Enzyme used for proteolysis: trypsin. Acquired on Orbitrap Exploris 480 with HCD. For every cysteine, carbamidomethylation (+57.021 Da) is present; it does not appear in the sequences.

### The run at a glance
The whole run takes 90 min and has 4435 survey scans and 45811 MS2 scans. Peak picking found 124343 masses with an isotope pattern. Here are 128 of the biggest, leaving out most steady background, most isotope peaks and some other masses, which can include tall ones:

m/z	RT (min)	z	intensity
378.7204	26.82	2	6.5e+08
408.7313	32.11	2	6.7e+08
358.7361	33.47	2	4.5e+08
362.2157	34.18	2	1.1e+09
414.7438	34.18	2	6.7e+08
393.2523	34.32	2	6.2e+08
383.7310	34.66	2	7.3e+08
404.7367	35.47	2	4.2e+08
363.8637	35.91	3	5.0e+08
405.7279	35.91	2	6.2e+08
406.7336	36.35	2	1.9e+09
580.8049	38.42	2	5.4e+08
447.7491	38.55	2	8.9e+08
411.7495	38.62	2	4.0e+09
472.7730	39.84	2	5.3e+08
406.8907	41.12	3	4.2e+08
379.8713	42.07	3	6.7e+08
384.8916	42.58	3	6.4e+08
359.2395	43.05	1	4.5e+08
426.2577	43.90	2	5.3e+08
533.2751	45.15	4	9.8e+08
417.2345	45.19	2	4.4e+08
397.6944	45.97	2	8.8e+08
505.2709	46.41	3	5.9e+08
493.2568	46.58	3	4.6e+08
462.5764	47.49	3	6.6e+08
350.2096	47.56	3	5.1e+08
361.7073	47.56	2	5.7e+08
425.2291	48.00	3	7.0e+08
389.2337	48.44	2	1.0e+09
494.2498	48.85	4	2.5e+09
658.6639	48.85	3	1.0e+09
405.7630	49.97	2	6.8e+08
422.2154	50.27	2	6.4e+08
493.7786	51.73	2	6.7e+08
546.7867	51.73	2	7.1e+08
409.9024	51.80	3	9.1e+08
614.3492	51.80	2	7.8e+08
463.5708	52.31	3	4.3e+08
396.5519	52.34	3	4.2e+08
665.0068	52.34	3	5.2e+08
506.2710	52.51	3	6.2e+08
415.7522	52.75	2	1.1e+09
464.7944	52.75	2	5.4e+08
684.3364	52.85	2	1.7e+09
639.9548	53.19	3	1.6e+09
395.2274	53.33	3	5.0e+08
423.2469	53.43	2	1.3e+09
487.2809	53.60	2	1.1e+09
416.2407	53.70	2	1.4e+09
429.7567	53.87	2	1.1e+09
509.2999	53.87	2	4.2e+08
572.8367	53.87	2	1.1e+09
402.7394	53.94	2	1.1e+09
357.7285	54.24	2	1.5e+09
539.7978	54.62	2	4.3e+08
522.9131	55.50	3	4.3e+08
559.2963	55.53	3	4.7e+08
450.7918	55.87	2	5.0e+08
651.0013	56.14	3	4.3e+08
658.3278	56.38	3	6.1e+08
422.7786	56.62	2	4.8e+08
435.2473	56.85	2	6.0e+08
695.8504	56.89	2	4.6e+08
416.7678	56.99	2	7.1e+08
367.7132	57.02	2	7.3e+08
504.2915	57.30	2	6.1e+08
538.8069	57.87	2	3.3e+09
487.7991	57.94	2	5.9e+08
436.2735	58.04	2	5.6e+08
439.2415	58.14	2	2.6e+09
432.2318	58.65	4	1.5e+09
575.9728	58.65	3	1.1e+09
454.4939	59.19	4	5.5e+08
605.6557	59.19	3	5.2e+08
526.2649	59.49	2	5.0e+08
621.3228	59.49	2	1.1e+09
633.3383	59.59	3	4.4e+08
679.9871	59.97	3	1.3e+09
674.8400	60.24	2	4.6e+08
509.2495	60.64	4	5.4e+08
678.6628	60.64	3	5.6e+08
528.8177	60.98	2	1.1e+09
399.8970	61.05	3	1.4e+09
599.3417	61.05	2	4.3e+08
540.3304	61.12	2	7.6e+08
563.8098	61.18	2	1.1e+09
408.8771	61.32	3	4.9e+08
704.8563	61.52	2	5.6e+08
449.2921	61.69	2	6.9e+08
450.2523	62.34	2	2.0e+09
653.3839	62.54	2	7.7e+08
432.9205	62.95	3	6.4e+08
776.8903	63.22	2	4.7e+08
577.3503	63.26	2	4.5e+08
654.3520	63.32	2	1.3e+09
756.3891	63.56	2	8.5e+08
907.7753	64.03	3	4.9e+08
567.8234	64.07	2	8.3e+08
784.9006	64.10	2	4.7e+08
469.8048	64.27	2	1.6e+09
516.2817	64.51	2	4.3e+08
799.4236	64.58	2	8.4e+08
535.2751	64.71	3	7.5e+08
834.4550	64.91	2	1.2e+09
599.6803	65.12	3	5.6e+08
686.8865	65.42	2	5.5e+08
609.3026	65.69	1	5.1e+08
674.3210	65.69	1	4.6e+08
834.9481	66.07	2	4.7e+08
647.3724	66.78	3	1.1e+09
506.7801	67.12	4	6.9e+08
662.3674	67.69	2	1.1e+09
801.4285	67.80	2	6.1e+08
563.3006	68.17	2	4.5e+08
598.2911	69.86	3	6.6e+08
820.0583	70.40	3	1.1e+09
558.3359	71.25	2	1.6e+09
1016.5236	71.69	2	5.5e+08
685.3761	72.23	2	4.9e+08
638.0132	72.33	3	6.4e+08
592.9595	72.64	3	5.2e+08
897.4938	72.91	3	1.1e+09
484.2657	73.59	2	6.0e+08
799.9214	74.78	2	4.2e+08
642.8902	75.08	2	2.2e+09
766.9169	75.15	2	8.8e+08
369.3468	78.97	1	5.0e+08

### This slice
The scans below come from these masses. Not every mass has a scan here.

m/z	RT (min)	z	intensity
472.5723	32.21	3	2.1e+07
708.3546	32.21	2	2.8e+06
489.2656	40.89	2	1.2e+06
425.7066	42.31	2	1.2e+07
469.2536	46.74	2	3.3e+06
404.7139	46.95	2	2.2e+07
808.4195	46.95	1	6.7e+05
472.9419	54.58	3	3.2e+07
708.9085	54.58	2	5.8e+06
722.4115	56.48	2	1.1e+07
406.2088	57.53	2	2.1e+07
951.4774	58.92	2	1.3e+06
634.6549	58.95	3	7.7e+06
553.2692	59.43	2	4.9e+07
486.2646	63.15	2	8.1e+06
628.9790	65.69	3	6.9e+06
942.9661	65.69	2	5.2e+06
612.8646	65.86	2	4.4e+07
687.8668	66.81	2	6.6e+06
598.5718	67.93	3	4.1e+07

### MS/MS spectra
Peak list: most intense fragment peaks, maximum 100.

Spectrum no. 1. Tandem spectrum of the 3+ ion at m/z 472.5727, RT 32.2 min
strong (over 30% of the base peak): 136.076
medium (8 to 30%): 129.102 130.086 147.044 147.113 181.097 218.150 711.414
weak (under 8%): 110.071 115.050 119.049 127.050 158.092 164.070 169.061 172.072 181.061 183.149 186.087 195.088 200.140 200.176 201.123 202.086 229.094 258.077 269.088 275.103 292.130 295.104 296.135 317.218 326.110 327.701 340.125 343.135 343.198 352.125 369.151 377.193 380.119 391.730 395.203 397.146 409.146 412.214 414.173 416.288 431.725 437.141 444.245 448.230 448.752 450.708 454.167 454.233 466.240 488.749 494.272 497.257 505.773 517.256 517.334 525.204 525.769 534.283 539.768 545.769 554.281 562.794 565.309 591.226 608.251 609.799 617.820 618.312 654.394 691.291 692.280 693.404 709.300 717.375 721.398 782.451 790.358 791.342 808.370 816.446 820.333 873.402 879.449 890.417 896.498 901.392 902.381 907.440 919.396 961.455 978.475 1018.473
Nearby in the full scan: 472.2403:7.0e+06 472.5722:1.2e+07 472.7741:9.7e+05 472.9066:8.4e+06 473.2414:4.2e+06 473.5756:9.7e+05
Best match: YQGGNNAGHTVVAK
Posterior probability: 0.99
Matched peaks:
- immonium Y, 136.08
- y1-18, 129.10
- y2, 218.15
- y1, 147.11
- y7, 711.41
- y1-17, 130.09
- b2, 292.13
- y12(2+), 562.79
- y3, 317.22
- y8, 782.45
- y5, 517.33
- b2-17, 275.10
- y13-17(2+), 618.31
- y6, 654.39
- immonium H, 110.07
- y12-17(2+), 554.28
- NN internal, 229.09
- y4, 416.29
- y2-18, 200.14
- y9, 896.50
- y9(2+), 448.75
- GG internal, 115.05
- y13-18(2+), 617.82
- y2-17, 201.12
- y11(2+), 534.28
- y10-17(2+), 497.26
- GN internal, 172.07
- GHTV internal, 395.20
- QG internal, 186.09
- y8(2+), 391.73
- y6(2+), 327.70
- y7-18, 693.40
- y11-17(2+), 525.77
- GHT internal, 296.14
- y10(2+), 505.77
- QG-28 internal, 158.09
- GGNN internal, 343.14
- GH internal, 195.09

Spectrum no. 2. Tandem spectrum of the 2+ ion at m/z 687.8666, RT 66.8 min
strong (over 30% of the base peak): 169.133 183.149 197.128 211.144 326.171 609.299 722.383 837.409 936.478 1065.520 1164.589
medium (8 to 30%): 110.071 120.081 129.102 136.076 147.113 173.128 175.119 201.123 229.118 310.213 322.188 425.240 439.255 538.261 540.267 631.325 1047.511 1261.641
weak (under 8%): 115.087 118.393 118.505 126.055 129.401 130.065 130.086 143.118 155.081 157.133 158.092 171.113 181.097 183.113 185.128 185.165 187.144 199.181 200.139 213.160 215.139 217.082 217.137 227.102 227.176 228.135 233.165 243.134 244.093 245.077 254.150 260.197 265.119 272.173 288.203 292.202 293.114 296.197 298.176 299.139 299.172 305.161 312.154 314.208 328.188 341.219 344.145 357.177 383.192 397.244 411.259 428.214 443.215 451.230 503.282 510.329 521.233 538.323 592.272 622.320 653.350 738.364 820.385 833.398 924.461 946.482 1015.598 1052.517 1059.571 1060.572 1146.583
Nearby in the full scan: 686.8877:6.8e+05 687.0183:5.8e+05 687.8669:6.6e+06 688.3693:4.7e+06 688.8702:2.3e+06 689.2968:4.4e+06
Best match: LPVEVDIASEFR
Posterior probability: 0.80
Alternative assignments: IPVEVDIASEFR [0.15]
Matched peaks (top candidate):
- y9, 1065.52
- y7, 837.41
- y10, 1164.59
- y8, 936.48
- PV-28 internal, 169.13
- y6, 722.38
- b2, 211.14
- PVE internal, 326.17
- PV internal, 197.13
- y5, 609.30
- a2, 183.15
- y11(2+), 631.33
- immonium F, 120.08
- VE-28 internal, 201.12
- y2, 322.19
- b4, 439.26
- y1, 175.12
- y11, 1261.64
- PVEVD internal, 540.27
- y4, 538.26
- VE internal, 229.12
- PVEV internal, 425.24
- y9-18, 1047.51
- b3, 310.21
- b6, 653.35
- a4, 411.26
- a5, 510.33
- IA-28 internal, 157.13
- y2-17, 305.16
- IA internal, 185.13
- b3-18, 292.20
- y11-18(2+), 622.32
- y1-17, 158.09
- b5, 538.32
- y3, 451.23
- SE internal, 217.08
- EVD internal, 344.15
- y7-17, 820.39
- y4-17, 521.23
- VEVD internal, 443.22
- y10-18, 1146.58
- y5-17, 592.27
- VEV internal, 328.19

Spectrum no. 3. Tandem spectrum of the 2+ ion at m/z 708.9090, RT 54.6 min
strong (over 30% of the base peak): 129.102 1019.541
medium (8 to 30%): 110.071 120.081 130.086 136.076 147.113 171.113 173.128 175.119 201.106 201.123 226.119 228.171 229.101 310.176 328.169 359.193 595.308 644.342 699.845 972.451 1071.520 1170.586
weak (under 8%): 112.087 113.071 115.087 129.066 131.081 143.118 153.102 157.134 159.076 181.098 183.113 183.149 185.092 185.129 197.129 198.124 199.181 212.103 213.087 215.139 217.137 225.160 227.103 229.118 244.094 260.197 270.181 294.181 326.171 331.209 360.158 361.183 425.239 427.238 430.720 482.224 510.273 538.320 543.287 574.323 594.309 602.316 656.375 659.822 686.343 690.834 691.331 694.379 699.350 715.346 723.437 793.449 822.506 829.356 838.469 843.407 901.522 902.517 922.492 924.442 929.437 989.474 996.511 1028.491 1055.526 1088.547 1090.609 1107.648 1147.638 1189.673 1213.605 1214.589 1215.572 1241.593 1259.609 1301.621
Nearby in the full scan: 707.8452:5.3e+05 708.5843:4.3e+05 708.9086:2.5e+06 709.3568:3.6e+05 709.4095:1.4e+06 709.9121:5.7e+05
Best match: VAVKPEVVLGDYK
Posterior probability: 0.99
Matched peaks:
- y1-18, 129.10
- y9, 1019.54
- immonium Y, 136.08
- y1, 147.11
- b2, 171.11
- y2, 310.18
- y1-17, 130.09
- y5, 595.31
- y10(2+), 574.32
- y4, 482.22
- a2, 143.12
- PEV internal, 326.17
- b2-18, 153.10
- y6, 694.38
- y10, 1147.64
- PEVV internal, 425.24
- b11-17, 1090.61
- b11, 1107.65
- b3, 270.18
- y7, 793.45
- b7, 723.44
- y9(2+), 510.27
- y8, 922.49
- PEVVL internal, 538.32
- b8, 822.51

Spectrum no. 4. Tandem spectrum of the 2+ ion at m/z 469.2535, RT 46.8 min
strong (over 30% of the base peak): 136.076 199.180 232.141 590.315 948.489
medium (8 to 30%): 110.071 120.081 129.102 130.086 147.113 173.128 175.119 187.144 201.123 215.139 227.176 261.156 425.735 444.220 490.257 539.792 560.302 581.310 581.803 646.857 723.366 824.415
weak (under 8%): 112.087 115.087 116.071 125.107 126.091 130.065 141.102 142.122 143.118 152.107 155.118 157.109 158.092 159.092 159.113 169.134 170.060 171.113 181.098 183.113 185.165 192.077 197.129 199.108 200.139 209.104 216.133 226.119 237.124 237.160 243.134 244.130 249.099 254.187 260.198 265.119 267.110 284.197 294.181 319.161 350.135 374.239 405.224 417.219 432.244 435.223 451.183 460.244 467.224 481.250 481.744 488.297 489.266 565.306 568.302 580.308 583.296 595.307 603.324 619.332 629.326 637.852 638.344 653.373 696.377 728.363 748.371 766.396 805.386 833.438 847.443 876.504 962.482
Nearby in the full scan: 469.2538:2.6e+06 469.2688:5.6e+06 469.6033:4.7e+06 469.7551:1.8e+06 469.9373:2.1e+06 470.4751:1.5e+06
Best match: LTYADINK
Posterior probability: 0.99
Matched peaks:
- immonium Y, 136.08
- y1-18, 129.10
- a2, 187.14
- y6, 723.37
- y1, 147.11
- b2, 215.14
- y5, 560.30
- y2, 261.16
- y7, 824.42
- y1-17, 130.09
- y4, 489.27
- y3, 374.24
- precursor-18(2+), 460.24
- b2-18, 197.13
- y2-17, 244.13

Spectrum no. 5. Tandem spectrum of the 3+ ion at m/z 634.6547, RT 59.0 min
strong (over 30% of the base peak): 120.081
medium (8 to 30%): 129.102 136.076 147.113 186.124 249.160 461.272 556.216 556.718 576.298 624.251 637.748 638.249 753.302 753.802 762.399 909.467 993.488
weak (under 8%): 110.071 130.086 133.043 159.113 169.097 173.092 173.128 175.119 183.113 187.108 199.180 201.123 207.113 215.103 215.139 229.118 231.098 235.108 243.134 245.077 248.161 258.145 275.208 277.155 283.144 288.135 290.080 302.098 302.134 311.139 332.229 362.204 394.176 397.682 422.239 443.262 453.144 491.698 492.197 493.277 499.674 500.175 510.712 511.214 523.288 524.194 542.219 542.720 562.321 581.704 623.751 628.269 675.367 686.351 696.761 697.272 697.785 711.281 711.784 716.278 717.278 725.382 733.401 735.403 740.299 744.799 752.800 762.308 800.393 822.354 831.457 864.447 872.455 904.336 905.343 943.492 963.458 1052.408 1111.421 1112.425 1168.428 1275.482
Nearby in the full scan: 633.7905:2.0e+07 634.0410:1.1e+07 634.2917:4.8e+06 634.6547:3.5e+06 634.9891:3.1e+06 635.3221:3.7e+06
Best match: QKTEELTEAFYSISQK
Posterior probability: 0.90
Matched peaks:
- b2-18(2+), 120.08
- immonium Y, 136.08
- y1-18, 129.10
- y1, 147.11
- y6, 725.38
- y5, 562.32
- y3, 362.20
- y1-17, 130.09
- y7, 872.46
- y8, 943.49
- TEA internal, 302.13
- y3-17(2+), 173.09
- y2-17, 258.15
Further peaks fit a co-eluting peptide: IDDHFGHCEYFTVFSVDEGKK/4 at m/z 633.29, with b2 229.12, y2 275.21, y3 332.23, y4 461.27, y5 576.30, b5 628.27, y6 675.37, y7 762.40, b7 822.35, y8 909.47, b9 1111.42

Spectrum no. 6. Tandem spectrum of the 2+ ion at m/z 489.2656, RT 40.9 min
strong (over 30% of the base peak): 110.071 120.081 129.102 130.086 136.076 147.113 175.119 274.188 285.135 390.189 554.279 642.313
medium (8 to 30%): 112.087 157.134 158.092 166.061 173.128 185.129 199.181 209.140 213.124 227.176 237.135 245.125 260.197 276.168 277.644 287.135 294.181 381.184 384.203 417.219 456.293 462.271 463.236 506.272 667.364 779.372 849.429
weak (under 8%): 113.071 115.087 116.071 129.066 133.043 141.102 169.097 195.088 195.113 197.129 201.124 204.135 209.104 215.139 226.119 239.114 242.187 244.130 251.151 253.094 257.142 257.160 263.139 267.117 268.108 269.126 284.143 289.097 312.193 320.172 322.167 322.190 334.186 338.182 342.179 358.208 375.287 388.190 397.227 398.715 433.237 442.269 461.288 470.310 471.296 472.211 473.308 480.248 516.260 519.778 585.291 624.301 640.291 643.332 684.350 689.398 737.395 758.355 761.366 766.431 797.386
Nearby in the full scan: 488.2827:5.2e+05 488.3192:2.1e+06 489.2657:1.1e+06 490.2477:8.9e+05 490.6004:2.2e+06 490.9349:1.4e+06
Best match: KCGAVPAFK
Posterior probability: 0.65
Alternative assignments: something unlisted [0.35]
Matched peaks:
- y1-18, 129.10
- y1, 147.11
- immonium F, 120.08
- y1-17, 130.09
- y4, 462.27
- y2, 294.18
- y8, 849.43
- b7, 684.35
- y7, 689.40
- b5, 516.26
- immonium C(cam), 133.04

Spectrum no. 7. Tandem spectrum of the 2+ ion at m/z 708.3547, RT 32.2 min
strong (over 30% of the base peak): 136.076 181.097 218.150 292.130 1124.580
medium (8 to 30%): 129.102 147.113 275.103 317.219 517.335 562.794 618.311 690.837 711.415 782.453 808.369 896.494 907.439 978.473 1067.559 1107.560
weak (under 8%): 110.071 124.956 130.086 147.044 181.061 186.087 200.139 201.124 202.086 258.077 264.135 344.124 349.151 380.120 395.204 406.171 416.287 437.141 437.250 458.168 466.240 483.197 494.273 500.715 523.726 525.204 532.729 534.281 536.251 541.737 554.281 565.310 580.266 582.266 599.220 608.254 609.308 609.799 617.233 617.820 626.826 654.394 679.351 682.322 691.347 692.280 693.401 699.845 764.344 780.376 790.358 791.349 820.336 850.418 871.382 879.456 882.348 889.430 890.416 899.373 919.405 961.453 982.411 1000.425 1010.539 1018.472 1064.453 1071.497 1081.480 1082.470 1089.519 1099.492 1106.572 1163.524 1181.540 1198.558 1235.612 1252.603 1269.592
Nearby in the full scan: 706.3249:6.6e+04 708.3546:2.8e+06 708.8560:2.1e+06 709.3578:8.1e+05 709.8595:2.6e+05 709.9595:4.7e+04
Same neutral mass as scan 1, at another charge and at about the same time. Recurring here: scan 1's y4, y5, y6, y7, y8, y9, y11(2+) and y12(2+).
Best match: YQGGNNAGHTVVAK
Posterior probability: 0.99
Matched peaks:
- immonium Y, 136.08
- y12, 1124.58
- y2, 218.15
- b2, 292.13
- y1, 147.11
- y7, 711.42
- y3, 317.22
- b2-17, 275.10
- y13-17(2+), 618.31
- y1-18, 129.10
- y8, 782.45
- y12(2+), 562.79
- y12-17, 1107.56
- y9, 896.49
- y5, 517.34
- y11, 1067.56
- y1-17, 130.09
- b12, 1198.56
- y6, 654.39
- y13-18(2+), 617.82
- y12-18, 1106.57
- b3, 349.15
- y4, 416.29
- y2-18, 200.14
- b11, 1099.49
- a2, 264.14
- b10, 1000.43
- y10, 1010.54
- precursor-17(2+), 699.85
- y12-17(2+), 554.28
- y13(2+), 626.83
- b9, 899.37
- b10(2+), 500.72
- b11-18, 1081.48
- y13-17, 1235.61
- immonium H, 110.07
- a11, 1071.50
- b12-17, 1181.54
- b6-17, 617.23
- GHTV internal, 395.20
- b11-17, 1082.47
- y11(2+), 534.28
- QG internal, 186.09
- b13, 1269.59
- y2-17, 201.12
- b10-18, 982.41
- a9, 871.38
- b9-17, 882.35
- HTVV internal, 437.25
- b11-17(2+), 541.74
- b4, 406.17
- y7-18, 693.40

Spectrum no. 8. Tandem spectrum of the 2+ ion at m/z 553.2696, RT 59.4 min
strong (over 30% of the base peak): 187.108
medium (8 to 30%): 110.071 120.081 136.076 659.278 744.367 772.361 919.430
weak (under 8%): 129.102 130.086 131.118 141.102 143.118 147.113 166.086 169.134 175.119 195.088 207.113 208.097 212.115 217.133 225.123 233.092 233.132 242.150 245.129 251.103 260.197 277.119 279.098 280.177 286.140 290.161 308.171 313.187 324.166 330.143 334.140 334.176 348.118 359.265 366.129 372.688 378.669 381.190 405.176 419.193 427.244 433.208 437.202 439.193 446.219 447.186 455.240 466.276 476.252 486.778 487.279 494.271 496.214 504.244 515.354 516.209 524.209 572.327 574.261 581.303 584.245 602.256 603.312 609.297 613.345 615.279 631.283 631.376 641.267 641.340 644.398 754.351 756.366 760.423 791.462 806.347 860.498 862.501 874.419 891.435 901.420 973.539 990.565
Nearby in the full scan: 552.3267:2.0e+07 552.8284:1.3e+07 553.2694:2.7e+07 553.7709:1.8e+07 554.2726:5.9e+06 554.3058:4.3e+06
Best match: YDSVHGIFPA
Posterior probability: 0.99
Matched peaks:
- y2, 187.11
- b6, 659.28
- b7, 772.36
- immonium Y, 136.08
- immonium F, 120.08
- a7, 744.37
- immonium H, 110.07
- b8, 919.43
- HGI internal, 308.17
- b5, 602.26
- a8, 891.44
- b6-18, 641.27
- HG internal, 195.09
- y3, 334.18
- HGIF internal, 455.24
- a5, 574.26
- b7-18, 754.35
- y6, 641.34
- a6, 631.28
- SVHG internal, 381.19
- b8-18, 901.42
- b2, 279.10
- a2, 251.10
- FP internal, 245.13
- FP-28 internal, 217.13
- SVH internal, 324.17
- b3, 366.13
- b6(2+), 330.14
- b3-18, 348.12
- DSVH internal, 439.19
- b4-18, 447.19
- b5-18, 584.25

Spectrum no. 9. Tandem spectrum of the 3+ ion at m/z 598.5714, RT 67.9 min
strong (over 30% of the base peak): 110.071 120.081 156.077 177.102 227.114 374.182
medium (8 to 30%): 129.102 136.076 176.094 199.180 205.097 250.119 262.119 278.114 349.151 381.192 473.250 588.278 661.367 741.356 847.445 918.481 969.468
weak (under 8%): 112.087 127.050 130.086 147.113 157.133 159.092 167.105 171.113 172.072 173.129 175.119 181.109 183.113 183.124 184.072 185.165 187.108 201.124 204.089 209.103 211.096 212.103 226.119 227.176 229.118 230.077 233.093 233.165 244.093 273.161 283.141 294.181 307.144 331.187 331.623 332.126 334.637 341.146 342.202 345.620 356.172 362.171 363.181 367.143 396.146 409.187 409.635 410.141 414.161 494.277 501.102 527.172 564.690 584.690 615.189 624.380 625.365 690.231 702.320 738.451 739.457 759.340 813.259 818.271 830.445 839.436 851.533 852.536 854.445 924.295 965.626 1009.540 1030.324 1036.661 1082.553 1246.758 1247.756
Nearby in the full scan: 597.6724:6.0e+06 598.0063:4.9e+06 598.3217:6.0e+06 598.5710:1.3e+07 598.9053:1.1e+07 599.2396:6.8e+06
Best match: no peptide assigned

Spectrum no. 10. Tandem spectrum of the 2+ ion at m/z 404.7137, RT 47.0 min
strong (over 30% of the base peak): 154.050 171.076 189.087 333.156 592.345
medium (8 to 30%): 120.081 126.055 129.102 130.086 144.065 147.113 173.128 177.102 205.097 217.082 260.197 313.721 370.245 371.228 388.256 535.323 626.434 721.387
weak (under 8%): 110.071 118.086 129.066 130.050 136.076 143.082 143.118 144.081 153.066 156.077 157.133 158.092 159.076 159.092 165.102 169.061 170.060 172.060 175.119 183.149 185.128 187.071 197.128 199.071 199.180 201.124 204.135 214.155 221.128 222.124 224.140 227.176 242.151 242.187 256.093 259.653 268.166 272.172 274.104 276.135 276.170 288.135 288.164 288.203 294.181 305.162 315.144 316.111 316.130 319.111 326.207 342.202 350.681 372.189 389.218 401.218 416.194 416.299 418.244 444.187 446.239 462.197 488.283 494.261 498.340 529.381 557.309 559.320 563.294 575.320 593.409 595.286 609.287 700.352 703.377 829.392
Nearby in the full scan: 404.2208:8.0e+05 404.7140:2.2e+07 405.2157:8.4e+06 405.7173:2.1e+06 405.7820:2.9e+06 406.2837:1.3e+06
Best match: SEGFQLK
Posterior probability: 0.99
Matched peaks:
- a2, 189.09
- y5, 592.35
- GFQ internal, 333.16
- b2, 217.08
- y2, 260.20
- immonium F, 120.08
- y1, 147.11
- y1-18, 129.10
- y3-17, 371.23
- GF internal, 205.10
- GF-28 internal, 177.10
- y1-17, 130.09
- y4, 535.32
- y3-18, 370.25
- y3, 388.26
- y6, 721.39
- y6-18, 703.38
- FQ internal, 276.14
- GFQL internal, 446.24
- QL-28 internal, 214.16
- y2-18, 242.19
- b3, 274.10
- QL internal, 242.15
- y5-17, 575.32
- b2-18, 199.07
- b3-18, 256.09
- y4(2+), 268.17
- EG-18 internal, 169.06
- EG internal, 187.07
- EG-28 internal, 159.08
- EGFQ internal, 462.20
- y4-17(2+), 259.65
- FQL internal, 389.22
- y5-17(2+), 288.16

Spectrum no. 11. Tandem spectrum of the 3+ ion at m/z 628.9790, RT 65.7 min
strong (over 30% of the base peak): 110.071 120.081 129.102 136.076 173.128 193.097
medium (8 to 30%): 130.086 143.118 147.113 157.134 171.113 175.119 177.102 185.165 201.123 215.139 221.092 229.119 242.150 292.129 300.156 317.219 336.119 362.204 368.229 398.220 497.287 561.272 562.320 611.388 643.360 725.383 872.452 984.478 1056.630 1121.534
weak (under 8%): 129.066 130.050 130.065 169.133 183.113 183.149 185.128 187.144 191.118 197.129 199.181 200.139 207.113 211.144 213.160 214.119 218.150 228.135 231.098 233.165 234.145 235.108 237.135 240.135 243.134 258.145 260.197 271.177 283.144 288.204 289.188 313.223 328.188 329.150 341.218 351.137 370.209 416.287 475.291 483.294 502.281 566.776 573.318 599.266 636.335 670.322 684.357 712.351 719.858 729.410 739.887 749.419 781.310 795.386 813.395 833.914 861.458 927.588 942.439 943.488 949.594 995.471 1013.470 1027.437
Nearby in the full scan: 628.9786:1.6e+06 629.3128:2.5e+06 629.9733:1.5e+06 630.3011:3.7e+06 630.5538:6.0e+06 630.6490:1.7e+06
Compared with scan 5, this peptide measures about 17.03 Da lighter. Shared peaks include that scan's y1, y3, y5, y6, y7 and y8.
Best match: [Gln->pyro-Glu]-QKTEELTEAFYSISQK
Posterior probability: 0.99
Matched peaks:
- immonium Y, 136.08
- immonium F, 120.08
- y1-18, 129.10
- y1, 147.11
- y5, 562.32
- y6, 725.38
- y1-17, 130.09
- y3, 362.20
- y7, 872.45
- y2-17, 258.15
- b6, 712.35
- y4, 475.29
- b2, 240.14
- b9-18, 995.47
- b7-18, 795.39
- b5, 599.27
- y8, 943.49
- b8, 942.44
- b7, 813.40
- a6, 684.36
- b9, 1013.47

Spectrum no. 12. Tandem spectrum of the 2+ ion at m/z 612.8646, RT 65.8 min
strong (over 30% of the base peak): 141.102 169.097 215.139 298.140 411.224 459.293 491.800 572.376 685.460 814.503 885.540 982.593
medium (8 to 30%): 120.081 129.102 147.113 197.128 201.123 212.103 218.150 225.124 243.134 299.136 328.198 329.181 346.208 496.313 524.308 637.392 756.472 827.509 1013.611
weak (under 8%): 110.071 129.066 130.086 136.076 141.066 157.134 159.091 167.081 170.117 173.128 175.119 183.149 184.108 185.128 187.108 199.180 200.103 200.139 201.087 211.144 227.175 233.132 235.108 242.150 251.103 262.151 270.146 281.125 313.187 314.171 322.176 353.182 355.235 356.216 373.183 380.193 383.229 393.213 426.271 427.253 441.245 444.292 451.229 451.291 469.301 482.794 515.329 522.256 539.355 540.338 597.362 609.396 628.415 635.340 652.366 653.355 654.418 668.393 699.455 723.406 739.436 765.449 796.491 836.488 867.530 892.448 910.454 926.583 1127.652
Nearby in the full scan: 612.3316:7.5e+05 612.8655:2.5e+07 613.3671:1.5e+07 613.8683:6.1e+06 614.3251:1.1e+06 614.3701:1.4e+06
Best match: ELPAELLIQAK
Posterior probability: 0.99
Matched peaks:
- a2, 215.14
- y9(2+), 491.80
- y8, 885.54
- y7, 814.50
- PA internal, 169.10
- PAE internal, 298.14
- y9, 982.59
- PA-28 internal, 141.10
- y6, 685.46
- y5, 572.38
- y4, 459.29
- b4, 411.22
- PAELL internal, 524.31
- y3, 346.21
- y2, 218.15
- b2, 243.13
- y1, 147.11
- y1-18, 129.10
- y3-17, 329.18
- PAELLI internal, 637.39
- y3-18, 328.20
- y2-17, 201.12
- b2-18, 225.12
- y7-18, 796.49
- b3-18, 322.18
- a4, 383.23
- AELL internal, 427.25
- y1-17, 130.09
- IQ internal, 242.15
- ELL internal, 356.22
- b5-18, 522.26
- y9-18(2+), 482.79
- AEL internal, 314.17
- b4-18, 393.21
- LIQ internal, 355.24
- LL internal, 227.18
- AE internal, 201.09
- QA internal, 200.10
- LL-28 internal, 199.18
- IQA internal, 313.19
- y8-18, 867.53
- LP internal, 211.14
- y2-18, 200.14
- LP-28 internal, 183.15
- b6-18, 635.34
- LIQA internal, 426.27
- b6, 653.36
- ELLI internal, 469.30

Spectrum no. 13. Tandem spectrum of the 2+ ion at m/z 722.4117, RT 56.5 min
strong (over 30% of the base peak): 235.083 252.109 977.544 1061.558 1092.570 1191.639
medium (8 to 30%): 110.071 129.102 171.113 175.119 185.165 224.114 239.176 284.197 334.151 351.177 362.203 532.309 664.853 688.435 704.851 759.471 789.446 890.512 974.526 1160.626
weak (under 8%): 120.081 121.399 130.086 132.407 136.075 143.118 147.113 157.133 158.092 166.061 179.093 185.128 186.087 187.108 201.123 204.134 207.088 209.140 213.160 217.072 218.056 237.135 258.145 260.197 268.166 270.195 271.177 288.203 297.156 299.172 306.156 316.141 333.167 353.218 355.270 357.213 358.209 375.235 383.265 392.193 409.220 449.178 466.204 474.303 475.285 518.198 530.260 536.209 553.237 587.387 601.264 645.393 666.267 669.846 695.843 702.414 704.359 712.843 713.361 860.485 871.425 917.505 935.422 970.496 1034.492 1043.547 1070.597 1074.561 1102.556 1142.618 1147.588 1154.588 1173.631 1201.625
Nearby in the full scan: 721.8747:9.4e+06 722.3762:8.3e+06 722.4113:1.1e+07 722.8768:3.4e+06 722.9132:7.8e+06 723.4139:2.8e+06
Best match: VAIVSGGASGIGLGTGK
Posterior probability: 0.99
Matched peaks:
- y13, 1061.56
- b3, 284.20
- b2, 171.11
- y12, 974.53
- y6, 532.31
- y14, 1160.63
- y9, 789.45
- y1-18, 129.10
- y4, 362.20
- y11, 917.51
- y8, 702.41
- a2, 143.12
- y1, 147.11
- GGA internal, 186.09
- y13-18, 1043.55
- y10, 860.49
- y5, 475.29
- y2, 204.13
- y2-17, 187.11
- y1-17, 130.09
- y7, 645.39
- b4, 383.27
- a4, 355.27
- IVSG internal, 357.21
- SGI internal, 258.15
- y14-18, 1142.62
Further peaks fit a co-eluting peptide: NHVDSMATLVSIR/2 at m/z 721.87, with y1 175.12, b2 252.11, y2 288.20, b3 351.18, y3 375.24, b4 466.20, y4 474.30, b5 553.24, y5 587.39, y6 688.44, y7 759.47, y8 890.51, y9 977.54, y10 1092.57, y11 1191.64

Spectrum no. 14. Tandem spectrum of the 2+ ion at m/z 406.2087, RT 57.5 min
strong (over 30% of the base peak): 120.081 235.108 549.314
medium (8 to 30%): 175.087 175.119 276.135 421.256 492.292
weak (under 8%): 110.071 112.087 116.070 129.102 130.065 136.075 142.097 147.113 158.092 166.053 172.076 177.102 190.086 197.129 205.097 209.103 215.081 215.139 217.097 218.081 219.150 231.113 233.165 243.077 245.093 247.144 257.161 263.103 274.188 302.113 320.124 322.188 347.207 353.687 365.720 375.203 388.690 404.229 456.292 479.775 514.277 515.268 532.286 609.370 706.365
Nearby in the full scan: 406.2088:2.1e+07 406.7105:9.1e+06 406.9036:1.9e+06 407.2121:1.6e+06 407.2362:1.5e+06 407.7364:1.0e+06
Best match: DFGAFVR
Posterior probability: 0.98
Matched peaks:
- y5, 549.31
- a2, 235.11
- immonium F, 120.08
- y1, 175.12
- y3, 421.26
- y4, 492.29
- FGA internal, 276.14
- b2, 263.10
- y2-17, 257.16
- b3, 320.12
- y3-17, 404.23
- y2, 274.19
- y5-17, 532.29
- FV-28 internal, 219.15
- y1-17, 158.09
- b2-18, 245.09
- FV internal, 247.14
- FG internal, 205.10
- FG-28 internal, 177.10
- immonium R-17, 112.09
- b3-18, 302.11
- GAFV internal, 375.20

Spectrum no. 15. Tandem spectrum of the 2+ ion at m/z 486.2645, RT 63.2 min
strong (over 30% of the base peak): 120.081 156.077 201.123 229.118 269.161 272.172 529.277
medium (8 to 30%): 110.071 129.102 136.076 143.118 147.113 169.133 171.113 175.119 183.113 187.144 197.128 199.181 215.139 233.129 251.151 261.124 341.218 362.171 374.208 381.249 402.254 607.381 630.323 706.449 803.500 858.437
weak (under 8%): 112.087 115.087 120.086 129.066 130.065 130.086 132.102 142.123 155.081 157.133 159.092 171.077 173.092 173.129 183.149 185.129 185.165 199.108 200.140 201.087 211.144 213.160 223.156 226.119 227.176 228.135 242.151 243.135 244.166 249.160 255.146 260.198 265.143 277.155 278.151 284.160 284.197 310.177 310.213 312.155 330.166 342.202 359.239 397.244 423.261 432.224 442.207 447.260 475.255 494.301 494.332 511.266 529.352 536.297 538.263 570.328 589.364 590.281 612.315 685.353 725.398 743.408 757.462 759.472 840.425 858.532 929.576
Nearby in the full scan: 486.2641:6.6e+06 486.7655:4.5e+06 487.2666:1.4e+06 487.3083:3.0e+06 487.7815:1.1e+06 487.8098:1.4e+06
Best match: IDLTPYLH
Posterior probability: 0.99
Matched peaks:
- y1, 156.08
- y4, 529.28
- a2, 201.12
- b2, 229.12
- y2, 269.16
- immonium H, 110.07
- immonium Y, 136.08
- PYL internal, 374.21
- y7, 858.44
- y5, 630.32
- y2-18, 251.15
- TPY internal, 362.17
- DLT internal, 330.17
- LTPY internal, 475.26
- y3, 432.22
- y6, 743.41
- DLT-18 internal, 312.16
- y4(2+), 265.14
- y6-18, 725.40
- y7-18, 840.43
- y4-18, 511.27
- b3, 342.20
- y5-18, 612.32
- b6-18, 685.35

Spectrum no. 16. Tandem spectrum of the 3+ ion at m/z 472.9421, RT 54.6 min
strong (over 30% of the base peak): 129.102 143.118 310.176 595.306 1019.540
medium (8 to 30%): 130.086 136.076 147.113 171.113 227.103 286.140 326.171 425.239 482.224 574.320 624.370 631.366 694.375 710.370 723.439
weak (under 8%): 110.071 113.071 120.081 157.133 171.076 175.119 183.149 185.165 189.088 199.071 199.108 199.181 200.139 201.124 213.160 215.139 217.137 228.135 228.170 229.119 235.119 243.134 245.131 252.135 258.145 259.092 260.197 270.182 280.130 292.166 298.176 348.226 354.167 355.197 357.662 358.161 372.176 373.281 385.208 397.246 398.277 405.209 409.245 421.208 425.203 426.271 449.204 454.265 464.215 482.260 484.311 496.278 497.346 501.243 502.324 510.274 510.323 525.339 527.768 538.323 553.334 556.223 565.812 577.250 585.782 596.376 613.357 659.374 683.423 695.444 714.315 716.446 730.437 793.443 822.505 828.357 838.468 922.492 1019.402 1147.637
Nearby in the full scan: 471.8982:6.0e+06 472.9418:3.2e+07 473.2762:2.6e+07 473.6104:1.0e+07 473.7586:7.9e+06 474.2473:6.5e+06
Same neutral mass as scan 3, in a different charge state and at about the same time. Recurring here: that scan's y5, y6, y7, y8, y9, y9(2+), y10 and y10(2+).
Best match: VAVKPEVVLGDYK
Posterior probability: 0.99
Matched peaks:
- y1-18, 129.10
- y2, 310.18
- y9, 1019.54
- y5, 595.31
- a2, 143.12
- y4, 482.22
- b7, 723.44
- y1, 147.11
- b2, 171.11
- y6, 694.38
- b6, 624.37
- PEV internal, 326.17
- immonium Y, 136.08
- LGD internal, 286.14
- y1-17, 130.09
- PEVV internal, 425.24
- y10(2+), 574.32
- PE internal, 227.10
- y9(2+), 510.27
- y7, 793.44
- VK internal, 228.17
- VKPE internal, 454.27
- EV internal, 229.12
- b8, 822.51
- VL-28 internal, 185.17
- y2-18, 292.17
- EV-28 internal, 201.12
- y8, 922.49
- b3, 270.18
- a6, 596.38
- y3, 425.20
- KPE internal, 355.20
- VLGD internal, 385.21
- PE-28 internal, 199.11
- a7, 695.44
- PEVVL internal, 538.32
- y10, 1147.64
- VL internal, 213.16
- y12(2+), 659.37
- LGDY internal, 449.20
- b4, 398.28
- y10-17(2+), 565.81
- y4-18, 464.22

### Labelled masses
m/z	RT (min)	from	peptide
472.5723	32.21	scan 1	YQGGNNAGHTVVAK
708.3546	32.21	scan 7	YQGGNNAGHTVVAK
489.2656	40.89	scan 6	KCGAVPAFK (uncertain)
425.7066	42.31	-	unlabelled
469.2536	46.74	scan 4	LTYADINK
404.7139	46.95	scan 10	SEGFQLK
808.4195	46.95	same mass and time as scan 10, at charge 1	SEGFQLK
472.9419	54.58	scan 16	VAVKPEVVLGDYK
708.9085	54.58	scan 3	VAVKPEVVLGDYK
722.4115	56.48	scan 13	VAIVSGGASGIGLGTGK
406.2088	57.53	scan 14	DFGAFVR
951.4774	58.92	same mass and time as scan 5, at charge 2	QKTEELTEAFYSISQK
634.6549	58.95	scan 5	QKTEELTEAFYSISQK
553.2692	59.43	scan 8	YDSVHGIFPA
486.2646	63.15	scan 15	IDLTPYLH
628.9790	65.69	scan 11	[Gln->pyro-Glu]-QKTEELTEAFYSISQK
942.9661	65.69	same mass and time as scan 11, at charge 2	[Gln->pyro-Glu]-QKTEELTEAFYSISQK
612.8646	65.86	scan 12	ELPAELLIQAK
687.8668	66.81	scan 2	LPVEVDIASEFR (I or L uncertain)
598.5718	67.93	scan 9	unlabelled